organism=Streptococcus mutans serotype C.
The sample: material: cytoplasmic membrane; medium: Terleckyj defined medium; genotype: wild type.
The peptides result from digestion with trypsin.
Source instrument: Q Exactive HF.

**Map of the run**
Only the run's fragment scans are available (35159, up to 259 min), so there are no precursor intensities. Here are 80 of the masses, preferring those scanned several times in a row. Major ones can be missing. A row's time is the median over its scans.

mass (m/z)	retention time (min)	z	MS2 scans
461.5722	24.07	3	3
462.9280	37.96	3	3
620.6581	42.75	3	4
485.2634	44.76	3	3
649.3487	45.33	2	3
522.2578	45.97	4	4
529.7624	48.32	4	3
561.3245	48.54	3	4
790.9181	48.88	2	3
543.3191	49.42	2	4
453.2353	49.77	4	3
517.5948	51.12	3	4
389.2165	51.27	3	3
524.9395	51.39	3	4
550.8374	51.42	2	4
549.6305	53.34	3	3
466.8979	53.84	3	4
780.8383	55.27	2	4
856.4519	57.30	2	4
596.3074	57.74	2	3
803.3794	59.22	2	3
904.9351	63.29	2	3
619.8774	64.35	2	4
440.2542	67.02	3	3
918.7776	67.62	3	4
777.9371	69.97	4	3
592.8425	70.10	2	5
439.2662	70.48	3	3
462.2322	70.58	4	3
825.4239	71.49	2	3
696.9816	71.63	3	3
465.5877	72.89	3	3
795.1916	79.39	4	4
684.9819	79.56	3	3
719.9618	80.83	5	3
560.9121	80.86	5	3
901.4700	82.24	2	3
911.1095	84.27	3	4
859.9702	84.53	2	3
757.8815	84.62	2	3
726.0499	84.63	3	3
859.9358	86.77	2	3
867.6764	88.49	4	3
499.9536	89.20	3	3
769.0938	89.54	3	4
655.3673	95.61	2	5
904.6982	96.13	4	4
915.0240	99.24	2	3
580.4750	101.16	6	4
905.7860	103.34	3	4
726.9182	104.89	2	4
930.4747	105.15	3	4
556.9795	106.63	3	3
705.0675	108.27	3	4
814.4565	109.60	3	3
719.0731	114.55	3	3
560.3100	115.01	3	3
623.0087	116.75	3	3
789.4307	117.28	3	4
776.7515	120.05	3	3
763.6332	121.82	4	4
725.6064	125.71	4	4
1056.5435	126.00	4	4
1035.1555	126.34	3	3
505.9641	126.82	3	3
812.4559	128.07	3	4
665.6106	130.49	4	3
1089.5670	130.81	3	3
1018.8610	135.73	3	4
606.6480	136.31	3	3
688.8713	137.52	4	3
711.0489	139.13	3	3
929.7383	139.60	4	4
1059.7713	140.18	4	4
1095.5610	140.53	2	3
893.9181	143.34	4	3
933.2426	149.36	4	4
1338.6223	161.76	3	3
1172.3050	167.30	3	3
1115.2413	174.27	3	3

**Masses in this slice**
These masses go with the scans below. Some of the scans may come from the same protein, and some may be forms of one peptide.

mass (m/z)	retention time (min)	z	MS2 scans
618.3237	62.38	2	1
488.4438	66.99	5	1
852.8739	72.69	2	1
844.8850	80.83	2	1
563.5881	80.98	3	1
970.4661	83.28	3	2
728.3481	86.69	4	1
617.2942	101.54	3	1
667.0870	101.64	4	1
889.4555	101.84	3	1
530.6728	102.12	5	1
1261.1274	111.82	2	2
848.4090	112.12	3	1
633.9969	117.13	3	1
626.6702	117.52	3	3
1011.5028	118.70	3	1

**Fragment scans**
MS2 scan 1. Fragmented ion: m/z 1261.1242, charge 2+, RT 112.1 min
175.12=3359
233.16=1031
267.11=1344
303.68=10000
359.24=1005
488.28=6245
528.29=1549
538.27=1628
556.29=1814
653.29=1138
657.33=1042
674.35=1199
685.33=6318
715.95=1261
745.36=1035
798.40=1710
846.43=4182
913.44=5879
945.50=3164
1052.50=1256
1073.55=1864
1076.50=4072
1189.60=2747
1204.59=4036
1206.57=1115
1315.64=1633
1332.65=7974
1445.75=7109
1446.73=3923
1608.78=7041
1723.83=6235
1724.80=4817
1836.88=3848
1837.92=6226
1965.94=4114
Identified fragments: y1 +R (175.12) | y3 +AL (359.24) | y4 +E (488.28) | y6 +AD (674.35) | y8 +TA (846.43) | y9 +V (945.50) | y10 +Q (1073.55) | y11 +M (1204.59) | y12 +Q (1332.65) | y13 +I (1445.75) | y14 +Y (1608.78) | y15 +D (1723.83) | y17 +EL (1965.94) | b5 (556.29) | b6 +E (685.33) | b7 +L (798.40) | b8 +D (913.44) | b9 +Y (1076.50) | b10 +I (1189.60) | y6-NH3 (657.33) | y12-NH3 (1315.64) | b5-H2O (538.27) | a2 (233.16) | a5 (528.29) | internal-HE (267.11)
Proposed sequence: FLASHELDYIQMQVTAADEALR (99%)

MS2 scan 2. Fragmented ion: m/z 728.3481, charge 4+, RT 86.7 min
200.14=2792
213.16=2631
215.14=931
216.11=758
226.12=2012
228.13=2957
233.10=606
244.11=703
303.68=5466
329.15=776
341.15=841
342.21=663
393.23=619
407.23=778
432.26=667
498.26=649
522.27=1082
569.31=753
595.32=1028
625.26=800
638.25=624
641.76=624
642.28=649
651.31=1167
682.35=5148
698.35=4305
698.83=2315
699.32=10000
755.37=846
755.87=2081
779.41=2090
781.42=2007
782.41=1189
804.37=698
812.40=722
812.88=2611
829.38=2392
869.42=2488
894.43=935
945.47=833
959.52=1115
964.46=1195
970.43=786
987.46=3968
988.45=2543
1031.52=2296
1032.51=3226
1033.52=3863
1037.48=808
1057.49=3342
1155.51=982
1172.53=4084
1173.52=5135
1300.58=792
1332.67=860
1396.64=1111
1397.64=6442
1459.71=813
Identified fragments: y3 +FAR (393.23) | y4 +E (522.27) | y5 +E (651.31) | y6 +K (779.41) | y7 +D (894.43) | y8 +Y (1057.49) | y9 +N[Deamidated] (1172.53) | y10 +Q (1300.58) | y11 +P (1397.64) | y11 2+ (699.32) | y12 2+ +L (755.87) | y13 2+ +N (812.88) | y14 2+ +L (869.42) | b6 (498.26) | b7 +A (569.31) | b8 +E (698.35) | b9 +M (829.38) | b11 +TG (987.46) | b12 +W (1173.52) | y10-NH3 2+ (642.28) | y13-NH3 2+ (804.37) | y17-H2O 2+ (1032.51) | b11-NH3 (970.43) | b12-H2O (1155.51) | internal-LN-CO (200.14) | internal-GW-CO (216.11) | internal-PQ (226.12) | internal-LN (228.13) | internal-MT (233.10) | internal-GW (244.11) | internal-PQN[Deamidated] (341.15)
Proposed sequence: KGTGPGAEMTGWLNLPQN[Deamidated]YDKEEFAR (95%); KGTGPGAEMTGWLNLPQ[Deamidated]NYDKEEFAR (5%)

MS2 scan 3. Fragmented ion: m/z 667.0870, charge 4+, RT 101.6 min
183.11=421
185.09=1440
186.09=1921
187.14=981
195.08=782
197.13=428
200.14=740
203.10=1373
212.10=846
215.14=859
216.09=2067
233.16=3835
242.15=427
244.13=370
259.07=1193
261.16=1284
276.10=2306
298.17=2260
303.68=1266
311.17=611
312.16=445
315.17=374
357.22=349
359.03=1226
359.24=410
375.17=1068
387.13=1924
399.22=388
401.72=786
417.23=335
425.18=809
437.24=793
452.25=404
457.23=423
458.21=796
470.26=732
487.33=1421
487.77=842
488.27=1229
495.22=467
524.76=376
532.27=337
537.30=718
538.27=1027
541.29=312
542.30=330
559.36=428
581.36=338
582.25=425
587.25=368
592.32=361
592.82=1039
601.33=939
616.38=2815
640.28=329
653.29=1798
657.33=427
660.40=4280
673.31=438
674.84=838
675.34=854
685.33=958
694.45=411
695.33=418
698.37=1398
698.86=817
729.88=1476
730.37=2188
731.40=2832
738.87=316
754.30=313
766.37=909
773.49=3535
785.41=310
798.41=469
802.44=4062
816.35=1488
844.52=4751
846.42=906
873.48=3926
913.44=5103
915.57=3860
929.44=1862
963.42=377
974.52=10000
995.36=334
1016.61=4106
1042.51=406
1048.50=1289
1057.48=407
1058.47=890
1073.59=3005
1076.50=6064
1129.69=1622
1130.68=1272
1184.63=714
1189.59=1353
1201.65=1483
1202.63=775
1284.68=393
Compared with scan 1, the neutral mass is about 144.09 Da heavier. The peaks in common include that scan's b6, b7, b8, b9 and b10.
Identified fragments: y4 (487.33) | y5 +E (616.38) | y6 +D (731.40) | y7 +A (802.44) | y7 2+ (401.72) | y8 +A (873.48) | y8 2+ (437.24) | y9 +T (974.52) | y9 2+ (487.77) | y10 +V (1073.59) | y10 2+ (537.30) | y11 +Q (1201.65) | y11 2+ (601.33) | y12 2+ +M[Oxidation] (674.84) | y13 2+ +Q (738.87) | b2 +FL (261.16) | b6 (685.33) | b7 +L (798.41) | b8 +D (913.44) | b8 2+ (457.23) | b9 +Y (1076.50) | b10 +I (1189.59) | y3-NH3 2+ (200.14) | y7-NH3 (785.41) | y11-NH3 (1184.63) | y11-H2O 2+ (592.32) | y11-NH3 2+ (592.82) | y12-CH4SO (1284.68) | y13-H2O 2+ (729.88) | y13-NH3 2+ (730.37) | a2 (233.16) | internal-IQ (242.15) | internal-TAA (244.13) | internal-QM[Oxidation] (276.10) | internal-M[Oxidation]QV (375.17) | internal-ASHE (425.18) | internal-HELD (495.22) | y12 2+ iso1 (675.34)
Proposed sequence: FLASHELDYIQM[Oxidation]QVTAADEALRK (99%)
Probably co-isolated: TTLTAAITTVLAR, charge 2, m/z 666.40; its peaks: b2 (203.10) | y3 (359.24) | b4 (417.23) | b5 (488.27) | y5 (559.36) | y6 (660.40) | y7 (773.49) | y8 (844.52) | y9 (915.57) | y10 (1016.61) | y11 (1129.69)

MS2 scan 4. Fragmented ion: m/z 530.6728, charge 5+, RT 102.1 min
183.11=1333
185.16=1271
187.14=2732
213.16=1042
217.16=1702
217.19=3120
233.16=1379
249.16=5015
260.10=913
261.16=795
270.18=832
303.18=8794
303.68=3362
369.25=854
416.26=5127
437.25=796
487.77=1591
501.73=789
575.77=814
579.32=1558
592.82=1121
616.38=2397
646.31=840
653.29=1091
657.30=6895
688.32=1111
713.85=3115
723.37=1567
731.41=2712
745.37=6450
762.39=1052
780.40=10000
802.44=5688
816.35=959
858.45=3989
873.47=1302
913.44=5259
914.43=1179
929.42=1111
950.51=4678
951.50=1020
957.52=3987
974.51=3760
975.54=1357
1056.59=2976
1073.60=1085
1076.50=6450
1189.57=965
Compared with scan 3, this peptide measures about 15.99 Da lighter. The peaks in common include that scan's y5, y6, y7, y8, y8 2+, y9, y9 2+ and y10.
Identified fragments: y5 (616.38) | y6 +D (731.41) | y7 +A (802.44) | y8 +A (873.47) | y8 2+ (437.25) | y9 +T (974.51) | y9 2+ (487.77) | y10 +V (1073.60) | b2 +FL (261.16) | b8 (913.44) | b9 +Y (1076.50) | b10 +I (1189.57) | y9-NH3 (957.52) | y11-NH3 2+ (592.82) | b7-H2O (780.40) | a2 (233.16)
Proposed sequence: FLASHELDYIQMQVTAADEALRK (90%)
Probably co-isolated: IKSDSDVLVVIGIGGSYLGAR, charge 4, m/z 530.55; its peaks: y3 (303.18) | y5 (579.32) | y7 (723.37) | b7 (745.37) | b10 (1056.59)

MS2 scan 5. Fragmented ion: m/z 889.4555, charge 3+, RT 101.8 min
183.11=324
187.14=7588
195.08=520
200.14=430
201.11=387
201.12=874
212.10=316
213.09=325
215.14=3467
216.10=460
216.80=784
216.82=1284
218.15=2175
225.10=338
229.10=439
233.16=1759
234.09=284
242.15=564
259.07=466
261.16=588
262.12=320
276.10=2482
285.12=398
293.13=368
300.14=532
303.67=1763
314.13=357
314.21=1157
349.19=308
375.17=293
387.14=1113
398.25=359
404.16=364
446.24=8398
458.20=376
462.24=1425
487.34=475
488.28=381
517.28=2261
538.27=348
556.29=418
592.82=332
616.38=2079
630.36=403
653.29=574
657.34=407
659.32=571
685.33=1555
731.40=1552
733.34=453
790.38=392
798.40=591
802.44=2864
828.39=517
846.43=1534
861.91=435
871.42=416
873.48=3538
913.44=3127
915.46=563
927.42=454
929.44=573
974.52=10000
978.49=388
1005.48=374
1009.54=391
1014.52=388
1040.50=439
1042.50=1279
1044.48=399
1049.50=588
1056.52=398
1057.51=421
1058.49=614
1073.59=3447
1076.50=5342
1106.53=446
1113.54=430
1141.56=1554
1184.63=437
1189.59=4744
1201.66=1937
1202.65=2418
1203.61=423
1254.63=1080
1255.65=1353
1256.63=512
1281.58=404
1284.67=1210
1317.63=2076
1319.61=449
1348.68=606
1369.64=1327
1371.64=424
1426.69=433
Identified fragments: y4 (487.34) | y5 +E (616.38) | y6 +D (731.40) | y7 +A (802.44) | y8 +A (873.48) | y9 +T (974.52) | y10 +V (1073.59) | y11 +Q (1201.66) | y12 +M[Oxidation] (1348.68) | b2 +FL (261.16) | b5 +ASH (556.29) | b6 +E (685.33) | b7 +L (798.40) | b8 +D (913.44) | b9 +Y (1076.50) | b10 +I (1189.59) | b11 +Q (1317.63) | b11 2+ (659.32) | y3-NH3 2+ (200.14) | y11-NH3 (1184.63) | y11-NH3 2+ (592.82) | b9-H2O (1058.49) | a2 (233.16) | a6 (657.34) | internal-VT-H2O (183.11) | internal-VT (201.12) | internal-SH (225.10) | internal-IQ (242.15) | internal-QM[Oxidation] (276.10) | internal-M[Oxidation]QV (375.17) | internal-QM[Oxidation]Q (404.16) | y11 iso1 (1202.65)
Proposed sequence: FLASHELDYIQM[Oxidation]QVTAADEALRK isolated at M+1 (90%)

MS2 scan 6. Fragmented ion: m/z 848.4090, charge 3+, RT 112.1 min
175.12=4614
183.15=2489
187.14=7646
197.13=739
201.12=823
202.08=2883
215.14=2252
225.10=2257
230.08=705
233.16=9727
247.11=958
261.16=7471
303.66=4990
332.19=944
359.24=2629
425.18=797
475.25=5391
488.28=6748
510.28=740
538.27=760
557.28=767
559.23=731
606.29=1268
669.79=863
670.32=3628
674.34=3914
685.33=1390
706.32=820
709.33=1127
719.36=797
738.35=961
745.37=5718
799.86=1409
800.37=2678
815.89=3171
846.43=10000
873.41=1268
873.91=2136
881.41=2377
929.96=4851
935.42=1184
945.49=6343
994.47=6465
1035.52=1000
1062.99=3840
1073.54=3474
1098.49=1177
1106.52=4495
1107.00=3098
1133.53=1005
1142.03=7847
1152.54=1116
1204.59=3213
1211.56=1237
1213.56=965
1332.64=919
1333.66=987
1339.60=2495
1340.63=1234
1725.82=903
Compared with scan 1, this peptide measures about 21.97 Da heavier. The peaks in common include that scan's y3, y4, y6, y8, y9, y10, y11 and y12. Moved by the same mass: scan 1's b8 to 935.42, b9 to 1098.49, b10 to 1211.56.
Identified fragments: y1 +R (175.12) | y3 +AL (359.24) | y4 +E (488.28) | y6 +AD (674.34) | y7 +A (745.37) | y8 +T (846.43) | y9 +V (945.49) | y10 +Q (1073.54) | y11 +M (1204.59) | y12 +Q (1332.64) | y15 2+ +D[Cation:Na]YI (873.41) | y16 2+ +L (929.96) | y17 2+ +E (994.47) | y18 2+ +H (1062.99) | y19 2+ +S (1106.52) | y20 2+ +A (1142.03) | b2 +FL (261.16) | b3 +A (332.19) | b6 +SHE (685.33) | b8 +LD[Cation:Na] (935.42) | b9 +Y (1098.49) | b10 +I (1211.56) | b10 2+ (606.29) | b11 +Q (1339.60) | b11 2+ (670.32) | b13 2+ +MQ (799.86) | y20-NH3 2+ (1133.53) | b5-H2O (538.27) | a2 (233.16) | internal-VT (201.12) | internal-SH (225.10) | internal-ASHE (425.18) | b13 2+ iso1 (800.37) | y15 2+ iso1 (873.91) | y12 iso1 (1333.66)
Proposed sequence: FLASHELDYIQMQVTAADEALR and a sodium ion in place of a proton (+21.982 Da), position not fixed by the fragments (90%)

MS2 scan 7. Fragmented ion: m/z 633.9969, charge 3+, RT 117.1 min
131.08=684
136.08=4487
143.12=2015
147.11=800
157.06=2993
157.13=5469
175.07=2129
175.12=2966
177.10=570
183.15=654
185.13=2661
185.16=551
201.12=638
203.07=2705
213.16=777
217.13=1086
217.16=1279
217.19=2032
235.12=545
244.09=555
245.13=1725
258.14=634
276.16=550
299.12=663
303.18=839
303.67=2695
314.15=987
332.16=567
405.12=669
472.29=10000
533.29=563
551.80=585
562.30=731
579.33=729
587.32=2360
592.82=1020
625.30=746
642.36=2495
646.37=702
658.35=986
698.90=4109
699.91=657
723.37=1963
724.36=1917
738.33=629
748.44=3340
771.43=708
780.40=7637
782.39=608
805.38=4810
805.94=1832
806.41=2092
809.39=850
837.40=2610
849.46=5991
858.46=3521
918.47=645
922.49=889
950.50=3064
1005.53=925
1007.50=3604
Identified fragments: none
Proposed sequence: not identified

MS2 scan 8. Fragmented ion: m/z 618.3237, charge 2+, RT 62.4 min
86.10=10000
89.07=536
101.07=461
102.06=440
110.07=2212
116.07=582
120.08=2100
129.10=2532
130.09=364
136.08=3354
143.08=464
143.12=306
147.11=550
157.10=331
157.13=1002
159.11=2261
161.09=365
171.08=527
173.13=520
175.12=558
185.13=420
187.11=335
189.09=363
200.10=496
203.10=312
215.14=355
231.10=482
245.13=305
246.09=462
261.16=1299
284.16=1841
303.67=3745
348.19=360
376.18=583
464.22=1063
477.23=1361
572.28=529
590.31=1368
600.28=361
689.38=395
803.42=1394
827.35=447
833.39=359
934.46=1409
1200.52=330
Identified fragments: y1 +K (147.11) | y2 +N (261.16) | y3 +D (376.18) | y4 +T (477.23) | y5 +L (590.31) | y6 +V (689.38) | y7 +N (803.42) | y8 +M (934.46) | b2 +ST (189.09) | y1-H2O (129.10) | y1-NH3 (130.09) | b2-H2O (171.08) | b3-H2O (284.16) | a2 (161.09) | internal-TI (215.14) | internal-IM (245.13) | internal-MN (246.09) | immonium L/I (86.10)
Proposed sequence: STIMNVLTDNK (90%)

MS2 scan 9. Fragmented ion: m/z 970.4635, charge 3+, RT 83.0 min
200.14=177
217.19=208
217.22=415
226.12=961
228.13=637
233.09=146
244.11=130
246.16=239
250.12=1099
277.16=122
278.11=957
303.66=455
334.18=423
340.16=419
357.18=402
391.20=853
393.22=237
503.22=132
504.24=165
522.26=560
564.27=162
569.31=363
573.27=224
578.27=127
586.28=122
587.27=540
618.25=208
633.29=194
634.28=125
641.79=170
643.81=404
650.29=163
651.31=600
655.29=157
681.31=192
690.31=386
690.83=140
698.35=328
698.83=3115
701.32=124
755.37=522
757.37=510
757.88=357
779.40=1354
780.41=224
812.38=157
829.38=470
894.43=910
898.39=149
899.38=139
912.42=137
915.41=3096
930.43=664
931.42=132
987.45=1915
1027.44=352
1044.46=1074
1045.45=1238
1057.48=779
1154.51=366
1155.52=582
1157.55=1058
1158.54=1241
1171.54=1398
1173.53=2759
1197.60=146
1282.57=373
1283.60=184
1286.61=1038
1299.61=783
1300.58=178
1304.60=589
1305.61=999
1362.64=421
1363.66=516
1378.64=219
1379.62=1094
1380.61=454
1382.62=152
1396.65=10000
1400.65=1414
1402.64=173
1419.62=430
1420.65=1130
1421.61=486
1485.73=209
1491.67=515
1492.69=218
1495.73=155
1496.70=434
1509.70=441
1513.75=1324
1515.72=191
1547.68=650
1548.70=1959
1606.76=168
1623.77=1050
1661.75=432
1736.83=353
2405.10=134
Relative to scan 2, this peptide measures about 0.99 Da lighter. Recurring here: that scan's b11, b12, y3, y4, y5, y6, y7 and y8. Moved by the same mass, divided by the ion's charge: scan 2's y9 to 1171.54, y10 to 1299.61, y11 to 1396.65, y11 2+ to 698.83, y12 2+ to 755.37.
Identified fragments: y2 +AR (246.16) | y3 +F (393.22) | y4 +E (522.26) | y5 +E (651.31) | y6 +K (779.40) | y7 +D (894.43) | y8 +Y (1057.48) | y9 +N (1171.54) | y9 2+ (586.28) | y10 +Q (1299.61) | y10 2+ (650.29) | y11 +P (1396.65) | y11 2+ (698.83) | y12 +L (1509.70) | y12 2+ (755.37) | y13 +N (1623.77) | y13 2+ (812.38) | y14 +L (1736.83) | y22 2+ (1283.60) | y24 2+ +TG (1362.64) | b7 (569.31) | b8 +E (698.35) | b9 +M (829.38) | b10 +T (930.43) | b11 +G (987.45) | b12 +W (1173.53) | b12 2+ (587.27) | b13 +L (1286.61) | b13 2+ (643.81) | b14 +N (1400.65) | b15 +L (1513.75) | b15 2+ (757.37) | y5-H2O (633.29) | y5-NH3 (634.28) | y9-NH3 (1154.51) | y10-NH3 (1282.57) | y10-NH3 2+ (641.79) | y11-H2O (1378.64) | y11-NH3 (1379.62) | y11-NH3 2+ (690.31) | y12-NH3 (1492.69) | y13-NH3 (1606.76) | y25-NH3 2+ (1382.62) | b8-NH3 (681.31) | b10-H2O (912.42) | b12-H2O (1155.52) | b12-H2O 2+ (578.27) | b15-H2O (1495.73) | b15-NH3 (1496.70) | internal-LN-CO (200.14) | internal-PQ (226.12) | internal-LN (228.13) | internal-MT (233.09) | internal-GW (244.11) | internal-PQN (340.16) | internal-PQNY (503.22) | internal-PQNYD (618.25)
Proposed sequence: KGTGPGAEMTGWLNLPQNYDKEEFAR (99%)
Probably co-isolated: NYLGADFLEPANEEEAR, charge 2, m/z 969.44; its peaks: b2 (278.11) | b3 (391.20) | y4 (504.24) | y8 (915.41) | y9 (1044.46) | y11 (1304.60) | b12 (1305.61)

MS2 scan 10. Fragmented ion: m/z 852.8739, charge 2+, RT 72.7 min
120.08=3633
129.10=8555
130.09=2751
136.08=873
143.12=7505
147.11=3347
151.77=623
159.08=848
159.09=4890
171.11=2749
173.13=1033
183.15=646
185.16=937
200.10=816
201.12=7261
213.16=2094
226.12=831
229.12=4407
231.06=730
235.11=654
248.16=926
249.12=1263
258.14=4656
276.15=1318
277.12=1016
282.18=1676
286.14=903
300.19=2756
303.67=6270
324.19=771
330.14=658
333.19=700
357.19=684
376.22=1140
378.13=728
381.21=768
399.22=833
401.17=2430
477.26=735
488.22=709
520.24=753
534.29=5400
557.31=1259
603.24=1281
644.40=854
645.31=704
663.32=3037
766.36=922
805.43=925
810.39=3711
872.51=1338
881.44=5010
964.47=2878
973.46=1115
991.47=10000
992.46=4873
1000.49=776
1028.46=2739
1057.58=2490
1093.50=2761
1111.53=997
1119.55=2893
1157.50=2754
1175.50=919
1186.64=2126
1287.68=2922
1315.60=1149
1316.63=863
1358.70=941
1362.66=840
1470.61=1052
Identified fragments: y1 +K (147.11) | y2 +T (248.16) | y4 +GA (376.22) | y5 +T (477.26) | y6 +G (534.29) | y7 +E (663.32) | y8 +F (810.39) | y9 +A (881.44) | y10 +M[Oxidation] (1028.46) | y11 +E (1157.50) | b2 +AV (171.11) | b3 +D (286.14) | b4 +D (401.17) | y1-H2O (129.10) | y1-NH3 (130.09) | y7-H2O (645.31) | y10-CH4SO (964.47) | y11-CH4SO (1093.50) | a2 (143.12) | a3 (258.14) | internal-DDF (378.13) | immonium F (120.08)
Proposed sequence: AVDDFEM[Oxidation]AFEGTGATK (99%)
Probably co-isolated: EVLGWKPQFDDIEK, charge 2, m/z 852.44; its peaks: b2 (229.12) | y2 (276.15) | b4 (399.22) | y6 (766.36) | y8 (991.47) | y11 (1362.66)

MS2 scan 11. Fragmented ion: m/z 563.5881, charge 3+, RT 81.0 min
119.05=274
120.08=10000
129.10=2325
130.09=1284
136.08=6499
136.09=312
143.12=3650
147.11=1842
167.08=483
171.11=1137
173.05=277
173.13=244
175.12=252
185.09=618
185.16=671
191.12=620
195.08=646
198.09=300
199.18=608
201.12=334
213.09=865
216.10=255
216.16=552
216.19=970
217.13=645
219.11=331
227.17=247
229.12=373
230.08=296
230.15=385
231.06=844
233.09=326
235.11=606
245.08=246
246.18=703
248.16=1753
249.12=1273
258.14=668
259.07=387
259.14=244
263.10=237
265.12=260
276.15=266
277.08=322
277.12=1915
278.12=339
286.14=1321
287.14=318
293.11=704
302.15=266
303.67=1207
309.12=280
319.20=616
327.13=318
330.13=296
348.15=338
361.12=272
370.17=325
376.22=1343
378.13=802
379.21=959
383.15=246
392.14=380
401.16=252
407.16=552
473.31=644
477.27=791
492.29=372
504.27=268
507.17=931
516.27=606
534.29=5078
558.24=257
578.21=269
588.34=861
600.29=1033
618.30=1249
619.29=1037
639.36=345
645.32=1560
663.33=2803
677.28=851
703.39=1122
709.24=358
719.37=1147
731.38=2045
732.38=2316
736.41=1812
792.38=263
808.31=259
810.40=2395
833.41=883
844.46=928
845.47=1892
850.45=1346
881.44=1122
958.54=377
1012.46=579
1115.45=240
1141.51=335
Relative to scan 10, this peptide measures about 15.99 Da lighter. Shared peaks include scan 10's y1, y2, y4, y5, y6, y7, y8 and y9. Moved by the same mass: that scan's y10 to 1012.46, y11 to 1141.51.
Identified fragments: y1 +K (147.11) | y2 +T (248.16) | y3 +A (319.20) | y4 +G (376.22) | y5 +T (477.27) | y6 +G (534.29) | y7 +E (663.33) | y8 +F (810.40) | y9 +A (881.44) | y10 +M (1012.46) | y11 +E (1141.51) | b2 +AV (171.11) | b3 +D (286.14) | b4 +D (401.16) | b6 +FE (677.28) | b7 +M (808.31) | y1-H2O (129.10) | y1-NH3 (130.09) | y2-H2O (230.15) | y6-H2O (516.27) | y7-H2O (645.32) | y8-H2O (792.38) | b4-H2O (383.15) | a2 (143.12) | a3 (258.14) | internal-AF-CO (191.12) | internal-GTG-H2O (198.09) | internal-GTG (216.10) | internal-AF (219.11) | internal-DD (231.06) | internal-DF-CO (235.11) | internal-FE-CO (249.12) | internal-DF (263.10) | internal-FE (277.12) | internal-VDD (330.13) | internal-AFE (348.15) | internal-DDF (378.13) | internal-DFE (392.14) | internal-DDFE (507.17) | immonium F (120.08)
Proposed sequence: AVDDFEMAFEGTGATK (99%)
Probably co-isolated: RNPYSLILLDEVEK, charge 3, m/z 563.64; its peaks: y2 (276.15) | b5 (618.30) | y5 (619.29) | b6 (731.38) | y8 (958.54)

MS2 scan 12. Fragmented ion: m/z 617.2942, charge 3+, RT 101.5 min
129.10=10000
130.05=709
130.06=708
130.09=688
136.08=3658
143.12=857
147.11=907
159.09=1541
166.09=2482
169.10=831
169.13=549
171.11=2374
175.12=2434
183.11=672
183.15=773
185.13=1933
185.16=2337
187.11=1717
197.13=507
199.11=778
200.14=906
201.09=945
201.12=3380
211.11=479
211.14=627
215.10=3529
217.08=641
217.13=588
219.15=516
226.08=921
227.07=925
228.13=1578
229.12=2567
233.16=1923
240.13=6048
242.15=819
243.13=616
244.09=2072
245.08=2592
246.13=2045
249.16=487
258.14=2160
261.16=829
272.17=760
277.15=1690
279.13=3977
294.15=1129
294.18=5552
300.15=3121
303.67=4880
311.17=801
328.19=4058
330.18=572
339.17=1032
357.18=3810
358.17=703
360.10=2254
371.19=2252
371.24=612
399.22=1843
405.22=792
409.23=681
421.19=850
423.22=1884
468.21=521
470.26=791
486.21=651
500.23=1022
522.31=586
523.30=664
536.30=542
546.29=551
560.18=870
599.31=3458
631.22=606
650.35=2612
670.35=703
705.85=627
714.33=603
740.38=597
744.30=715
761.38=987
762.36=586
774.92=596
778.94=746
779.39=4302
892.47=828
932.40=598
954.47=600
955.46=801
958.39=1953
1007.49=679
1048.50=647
Identified fragments: y1 +F (166.09) | y2 +K (294.18) | y3 +E (423.22) | y4 +L (536.30) | y5 +N (650.35) | y6 +E (779.39) | y7 +I (892.47) | y8 +D (1007.49) | b2 +VD (215.10) | b3 +L (328.19) | b4 +A (399.22) | b5 +A (470.26) | b6 +E (599.31) | b7 +D (714.33) | b9 +ED (958.39) | y2-NH3 (277.15) | y3-H2O (405.22) | y6-H2O (761.38) | y6-NH3 (762.36) | a2 (187.11) | internal-DLA (300.15) | internal-IEN-H2O (339.17) | internal-IEN (357.18) | internal-DED (360.10) | internal-DLAA (371.19) | internal-ENLE (486.21)
Proposed sequence: VDLAAEDEDIENLEKF (99%)

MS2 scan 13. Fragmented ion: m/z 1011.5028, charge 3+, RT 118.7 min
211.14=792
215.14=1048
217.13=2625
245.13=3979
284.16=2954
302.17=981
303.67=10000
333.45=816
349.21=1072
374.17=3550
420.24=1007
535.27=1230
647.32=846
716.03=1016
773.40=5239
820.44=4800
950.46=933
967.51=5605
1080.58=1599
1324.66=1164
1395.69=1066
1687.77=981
Identified fragments: y3 +TTK (349.21) | y4 +A (420.24) | y5 +D (535.27) | y8 +ATL (820.44) | y9 +F (967.51) | y10 +L (1080.58) | y12 +DE (1324.66) | y13 +A (1395.69) | b3 +STI (302.17) | b3-H2O (284.16) | internal-TI (215.14) | internal-IM-CO (217.13) | internal-IM (245.13)
Proposed sequence: STIMNVLTDNKQYEADELFATLDATTK (90%)

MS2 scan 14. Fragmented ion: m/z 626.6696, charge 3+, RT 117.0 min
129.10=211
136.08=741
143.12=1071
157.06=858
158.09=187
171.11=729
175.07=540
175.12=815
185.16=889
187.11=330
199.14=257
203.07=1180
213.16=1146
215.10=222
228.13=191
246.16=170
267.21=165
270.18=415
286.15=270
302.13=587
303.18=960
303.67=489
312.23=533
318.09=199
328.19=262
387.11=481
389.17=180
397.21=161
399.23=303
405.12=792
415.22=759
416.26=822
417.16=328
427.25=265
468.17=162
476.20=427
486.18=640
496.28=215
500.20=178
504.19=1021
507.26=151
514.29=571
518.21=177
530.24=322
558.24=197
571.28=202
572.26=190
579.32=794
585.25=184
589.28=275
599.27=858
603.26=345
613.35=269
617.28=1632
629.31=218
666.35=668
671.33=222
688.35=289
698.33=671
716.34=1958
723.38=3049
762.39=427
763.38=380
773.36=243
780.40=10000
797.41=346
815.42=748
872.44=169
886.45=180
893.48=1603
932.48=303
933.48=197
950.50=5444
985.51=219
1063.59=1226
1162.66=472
Identified fragments: y1 +R (175.12) | y2 +A (246.16) | y3 +G (303.18) | y4 +L (416.26) | y5 +Y (579.32) | y6 +S (666.35) | y7 +G (723.38) | y8 +G (780.40) | y9 +I (893.48) | y10 +G (950.50) | y11 +I (1063.59) | y12 +V (1162.66) | b2 +SD (203.07) | b4 +SD (405.12) | b5 +V (504.19) | b6 +L (617.28) | b7 +V (716.34) | b8 +V (815.42) | b10 +IG (985.51) | y1-NH3 (158.09) | y3-NH3 (286.15) | y4-NH3 (399.23) | y8-H2O (762.39) | y8-NH3 (763.38) | y10-H2O (932.48) | y10-NH3 (933.48) | b4-H2O (387.11) | b5-H2O (486.18) | b6-H2O (599.27) | b7-H2O (698.33) | b8-H2O (797.41) | a2 (175.07) | a5 (476.20) | a6 (589.28) | a7 (688.35) | internal-IG-CO (143.12) | internal-IG (171.11) | internal-VL-CO (185.16) | internal-DV-CO (187.11) | internal-VV (199.14) | internal-VL (213.16) | internal-DV (215.10) | internal-GIG (228.13) | internal-VIG (270.18) | internal-SDV (302.13) | internal-VLV (312.23) | internal-DSD (318.09) | internal-DVL (328.19) | internal-SDVL (415.22) | internal-DSDV (417.16) | internal-DVLV (427.25) | immonium Y (136.08)
Proposed sequence: SDSDVLVVIGIGGSYLGAR (99%)

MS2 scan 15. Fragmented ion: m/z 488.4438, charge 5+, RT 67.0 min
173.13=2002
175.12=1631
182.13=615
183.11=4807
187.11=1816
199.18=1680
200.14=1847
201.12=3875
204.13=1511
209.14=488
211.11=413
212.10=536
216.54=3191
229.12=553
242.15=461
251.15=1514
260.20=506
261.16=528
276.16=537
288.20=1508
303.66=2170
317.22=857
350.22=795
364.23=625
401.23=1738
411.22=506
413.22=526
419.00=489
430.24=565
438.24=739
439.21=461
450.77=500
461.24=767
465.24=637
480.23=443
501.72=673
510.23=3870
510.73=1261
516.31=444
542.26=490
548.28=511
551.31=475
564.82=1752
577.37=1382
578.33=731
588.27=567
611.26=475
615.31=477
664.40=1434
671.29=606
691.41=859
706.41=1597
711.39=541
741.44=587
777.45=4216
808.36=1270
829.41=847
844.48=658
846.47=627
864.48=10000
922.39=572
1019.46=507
Identified fragments: y3 +HEK (413.22) | y4 +E (542.26) | y5 +E (671.29) | y6 +H (808.36) | y7 +N (922.39) | y8 +P (1019.46) | y8 2+ (510.23) | y10 2+ +SD (611.26) | b9 2+ (516.31) | y8-NH3 2+ (501.72) | b2-NH3 (211.11) | b4-H2O (438.24) | b4-NH3 (439.21) | b5-H2O (551.31) | b6-H2O (664.40) | b7-H2O 2+ (401.23) | b8-H2O 2+ (450.77) | b10-H2O 2+ (564.82) | a2 (200.14) | internal-LHV (350.22) | internal-LLH (364.23)
Proposed sequence: QVDLLLHVIDASDPNHEEHEK (90%)

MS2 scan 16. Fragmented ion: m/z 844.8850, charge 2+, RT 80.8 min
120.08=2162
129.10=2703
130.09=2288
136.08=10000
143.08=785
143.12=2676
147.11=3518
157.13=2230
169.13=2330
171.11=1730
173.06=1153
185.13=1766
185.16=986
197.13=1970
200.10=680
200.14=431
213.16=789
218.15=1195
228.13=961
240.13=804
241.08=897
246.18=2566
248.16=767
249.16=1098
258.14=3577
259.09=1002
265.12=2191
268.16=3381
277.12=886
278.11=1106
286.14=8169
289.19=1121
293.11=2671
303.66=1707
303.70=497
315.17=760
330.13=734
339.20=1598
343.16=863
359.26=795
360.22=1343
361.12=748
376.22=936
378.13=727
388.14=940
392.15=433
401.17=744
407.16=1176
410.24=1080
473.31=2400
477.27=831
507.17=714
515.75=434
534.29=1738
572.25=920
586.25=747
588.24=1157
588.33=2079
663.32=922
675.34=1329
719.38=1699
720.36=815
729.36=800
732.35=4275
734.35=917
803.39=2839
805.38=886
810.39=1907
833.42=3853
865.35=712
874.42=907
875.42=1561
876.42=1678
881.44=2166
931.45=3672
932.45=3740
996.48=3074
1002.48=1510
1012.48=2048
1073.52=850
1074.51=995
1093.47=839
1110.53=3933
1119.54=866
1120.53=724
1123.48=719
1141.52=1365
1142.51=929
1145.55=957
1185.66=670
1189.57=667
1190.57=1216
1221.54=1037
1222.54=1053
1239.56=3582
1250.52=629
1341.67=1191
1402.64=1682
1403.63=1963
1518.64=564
Same neutral mass as scan 11, at another charge and at about the same time. Shared peaks include scan 11's y4, y5, y6, y7, y8, y9, y10 and y11.
Identified fragments: y1 +K (147.11) | y2 +T (248.16) | y4 +GA (376.22) | y5 +T (477.27) | y6 +G (534.29) | y7 +E (663.32) | y8 +F (810.39) | y9 +A (881.44) | y10 +M (1012.48) | y11 +E (1141.52) | y13 +DF (1403.63) | y14 +D (1518.64) | b2 +AV (171.11) | b3 +D (286.14) | b4 +D (401.17) | y1-H2O (129.10) | y1-NH3 (130.09) | a2 (143.12) | a3 (258.14) | internal-VDD (330.13) | internal-DDF (378.13) | internal-DDFE (507.17) | immonium F (120.08)
Proposed sequence: AVDDFEMAFEGTGATK (90%); DGLYENYNMDNIVK isolated at M+1 (5%)
Probably co-isolated: AIEEEFGVTAAAPVAAAGAAGGEEAAAK, charge 3, m/z 843.75; its peaks: b2 (185.13) | y2 (218.15) | y3 (289.19) | y4 (360.22) | b5 (572.25) | y8 (732.35) | y9 (803.39) | b8 (875.42) | y11 (931.45) | y12 (1002.48) | y13 (1073.52) | b12 (1189.57)

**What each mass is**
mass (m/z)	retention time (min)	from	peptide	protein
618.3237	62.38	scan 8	STIMNVLTDNK	hflX
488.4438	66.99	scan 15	QVDLLLHVIDASDPNHEEHEK	hflX
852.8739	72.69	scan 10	AVDDFEM[Oxidation]AFEGTGATK	Flavodoxin (A0AAX1K3W4)
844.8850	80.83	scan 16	AVDDFEMAFEGTGATK	Flavodoxin (A0AAX1K3W4)
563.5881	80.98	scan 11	AVDDFEMAFEGTGATK	Flavodoxin (A0AAX1K3W4)
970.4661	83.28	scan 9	KGTGPGAEMTGWLNLPQNYDKEEFAR	pgi
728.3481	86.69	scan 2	KGTGPGAEMTGWLNLPQN[Deamidated]YDKEEFAR (site uncertain)	pgi
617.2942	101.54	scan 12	VDLAAEDEDIENLEKF	Flavodoxin (A0AAX1K3W4)
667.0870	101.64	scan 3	FLASHELDYIQM[Oxidation]QVTAADEALRK	pgi
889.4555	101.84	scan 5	FLASHELDYIQM[Oxidation]QVTAADEALRK isolated at M+1	pgi
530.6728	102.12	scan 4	FLASHELDYIQMQVTAADEALRK	pgi
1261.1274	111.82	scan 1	FLASHELDYIQMQVTAADEALR	pgi
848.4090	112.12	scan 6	FLASHELDYIQMQVTAADEALR with a sodium ion in place of a proton (+21.982 Da); the site is not settled	pgi
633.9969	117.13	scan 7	not assigned	-
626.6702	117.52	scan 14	SDSDVLVVIGIGGSYLGAR	a variant or close relative of pgi
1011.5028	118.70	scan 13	STIMNVLTDNKQYEADELFATLDATTK	hflX

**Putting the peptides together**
- Scans 1, 2, 3, 4, 5, 6, 9 and 14: 4 peptides of Glucose-6-phosphate isomerase (pgi, Q9X670) or of its close relatives.
- Scans 8, 13 and 15: 3 peptides of GTPase HflX (hflX, A0AAX1K311). These scans cover residues 212-238 and 277-297 of its 415 residues.
- Scans 10, 11, 12 and 16: 2 peptides of Flavodoxin (IGS65_001860, A0AAX1K3W4). These scans cover residues 101-116 and 123-138 of its 147 residues.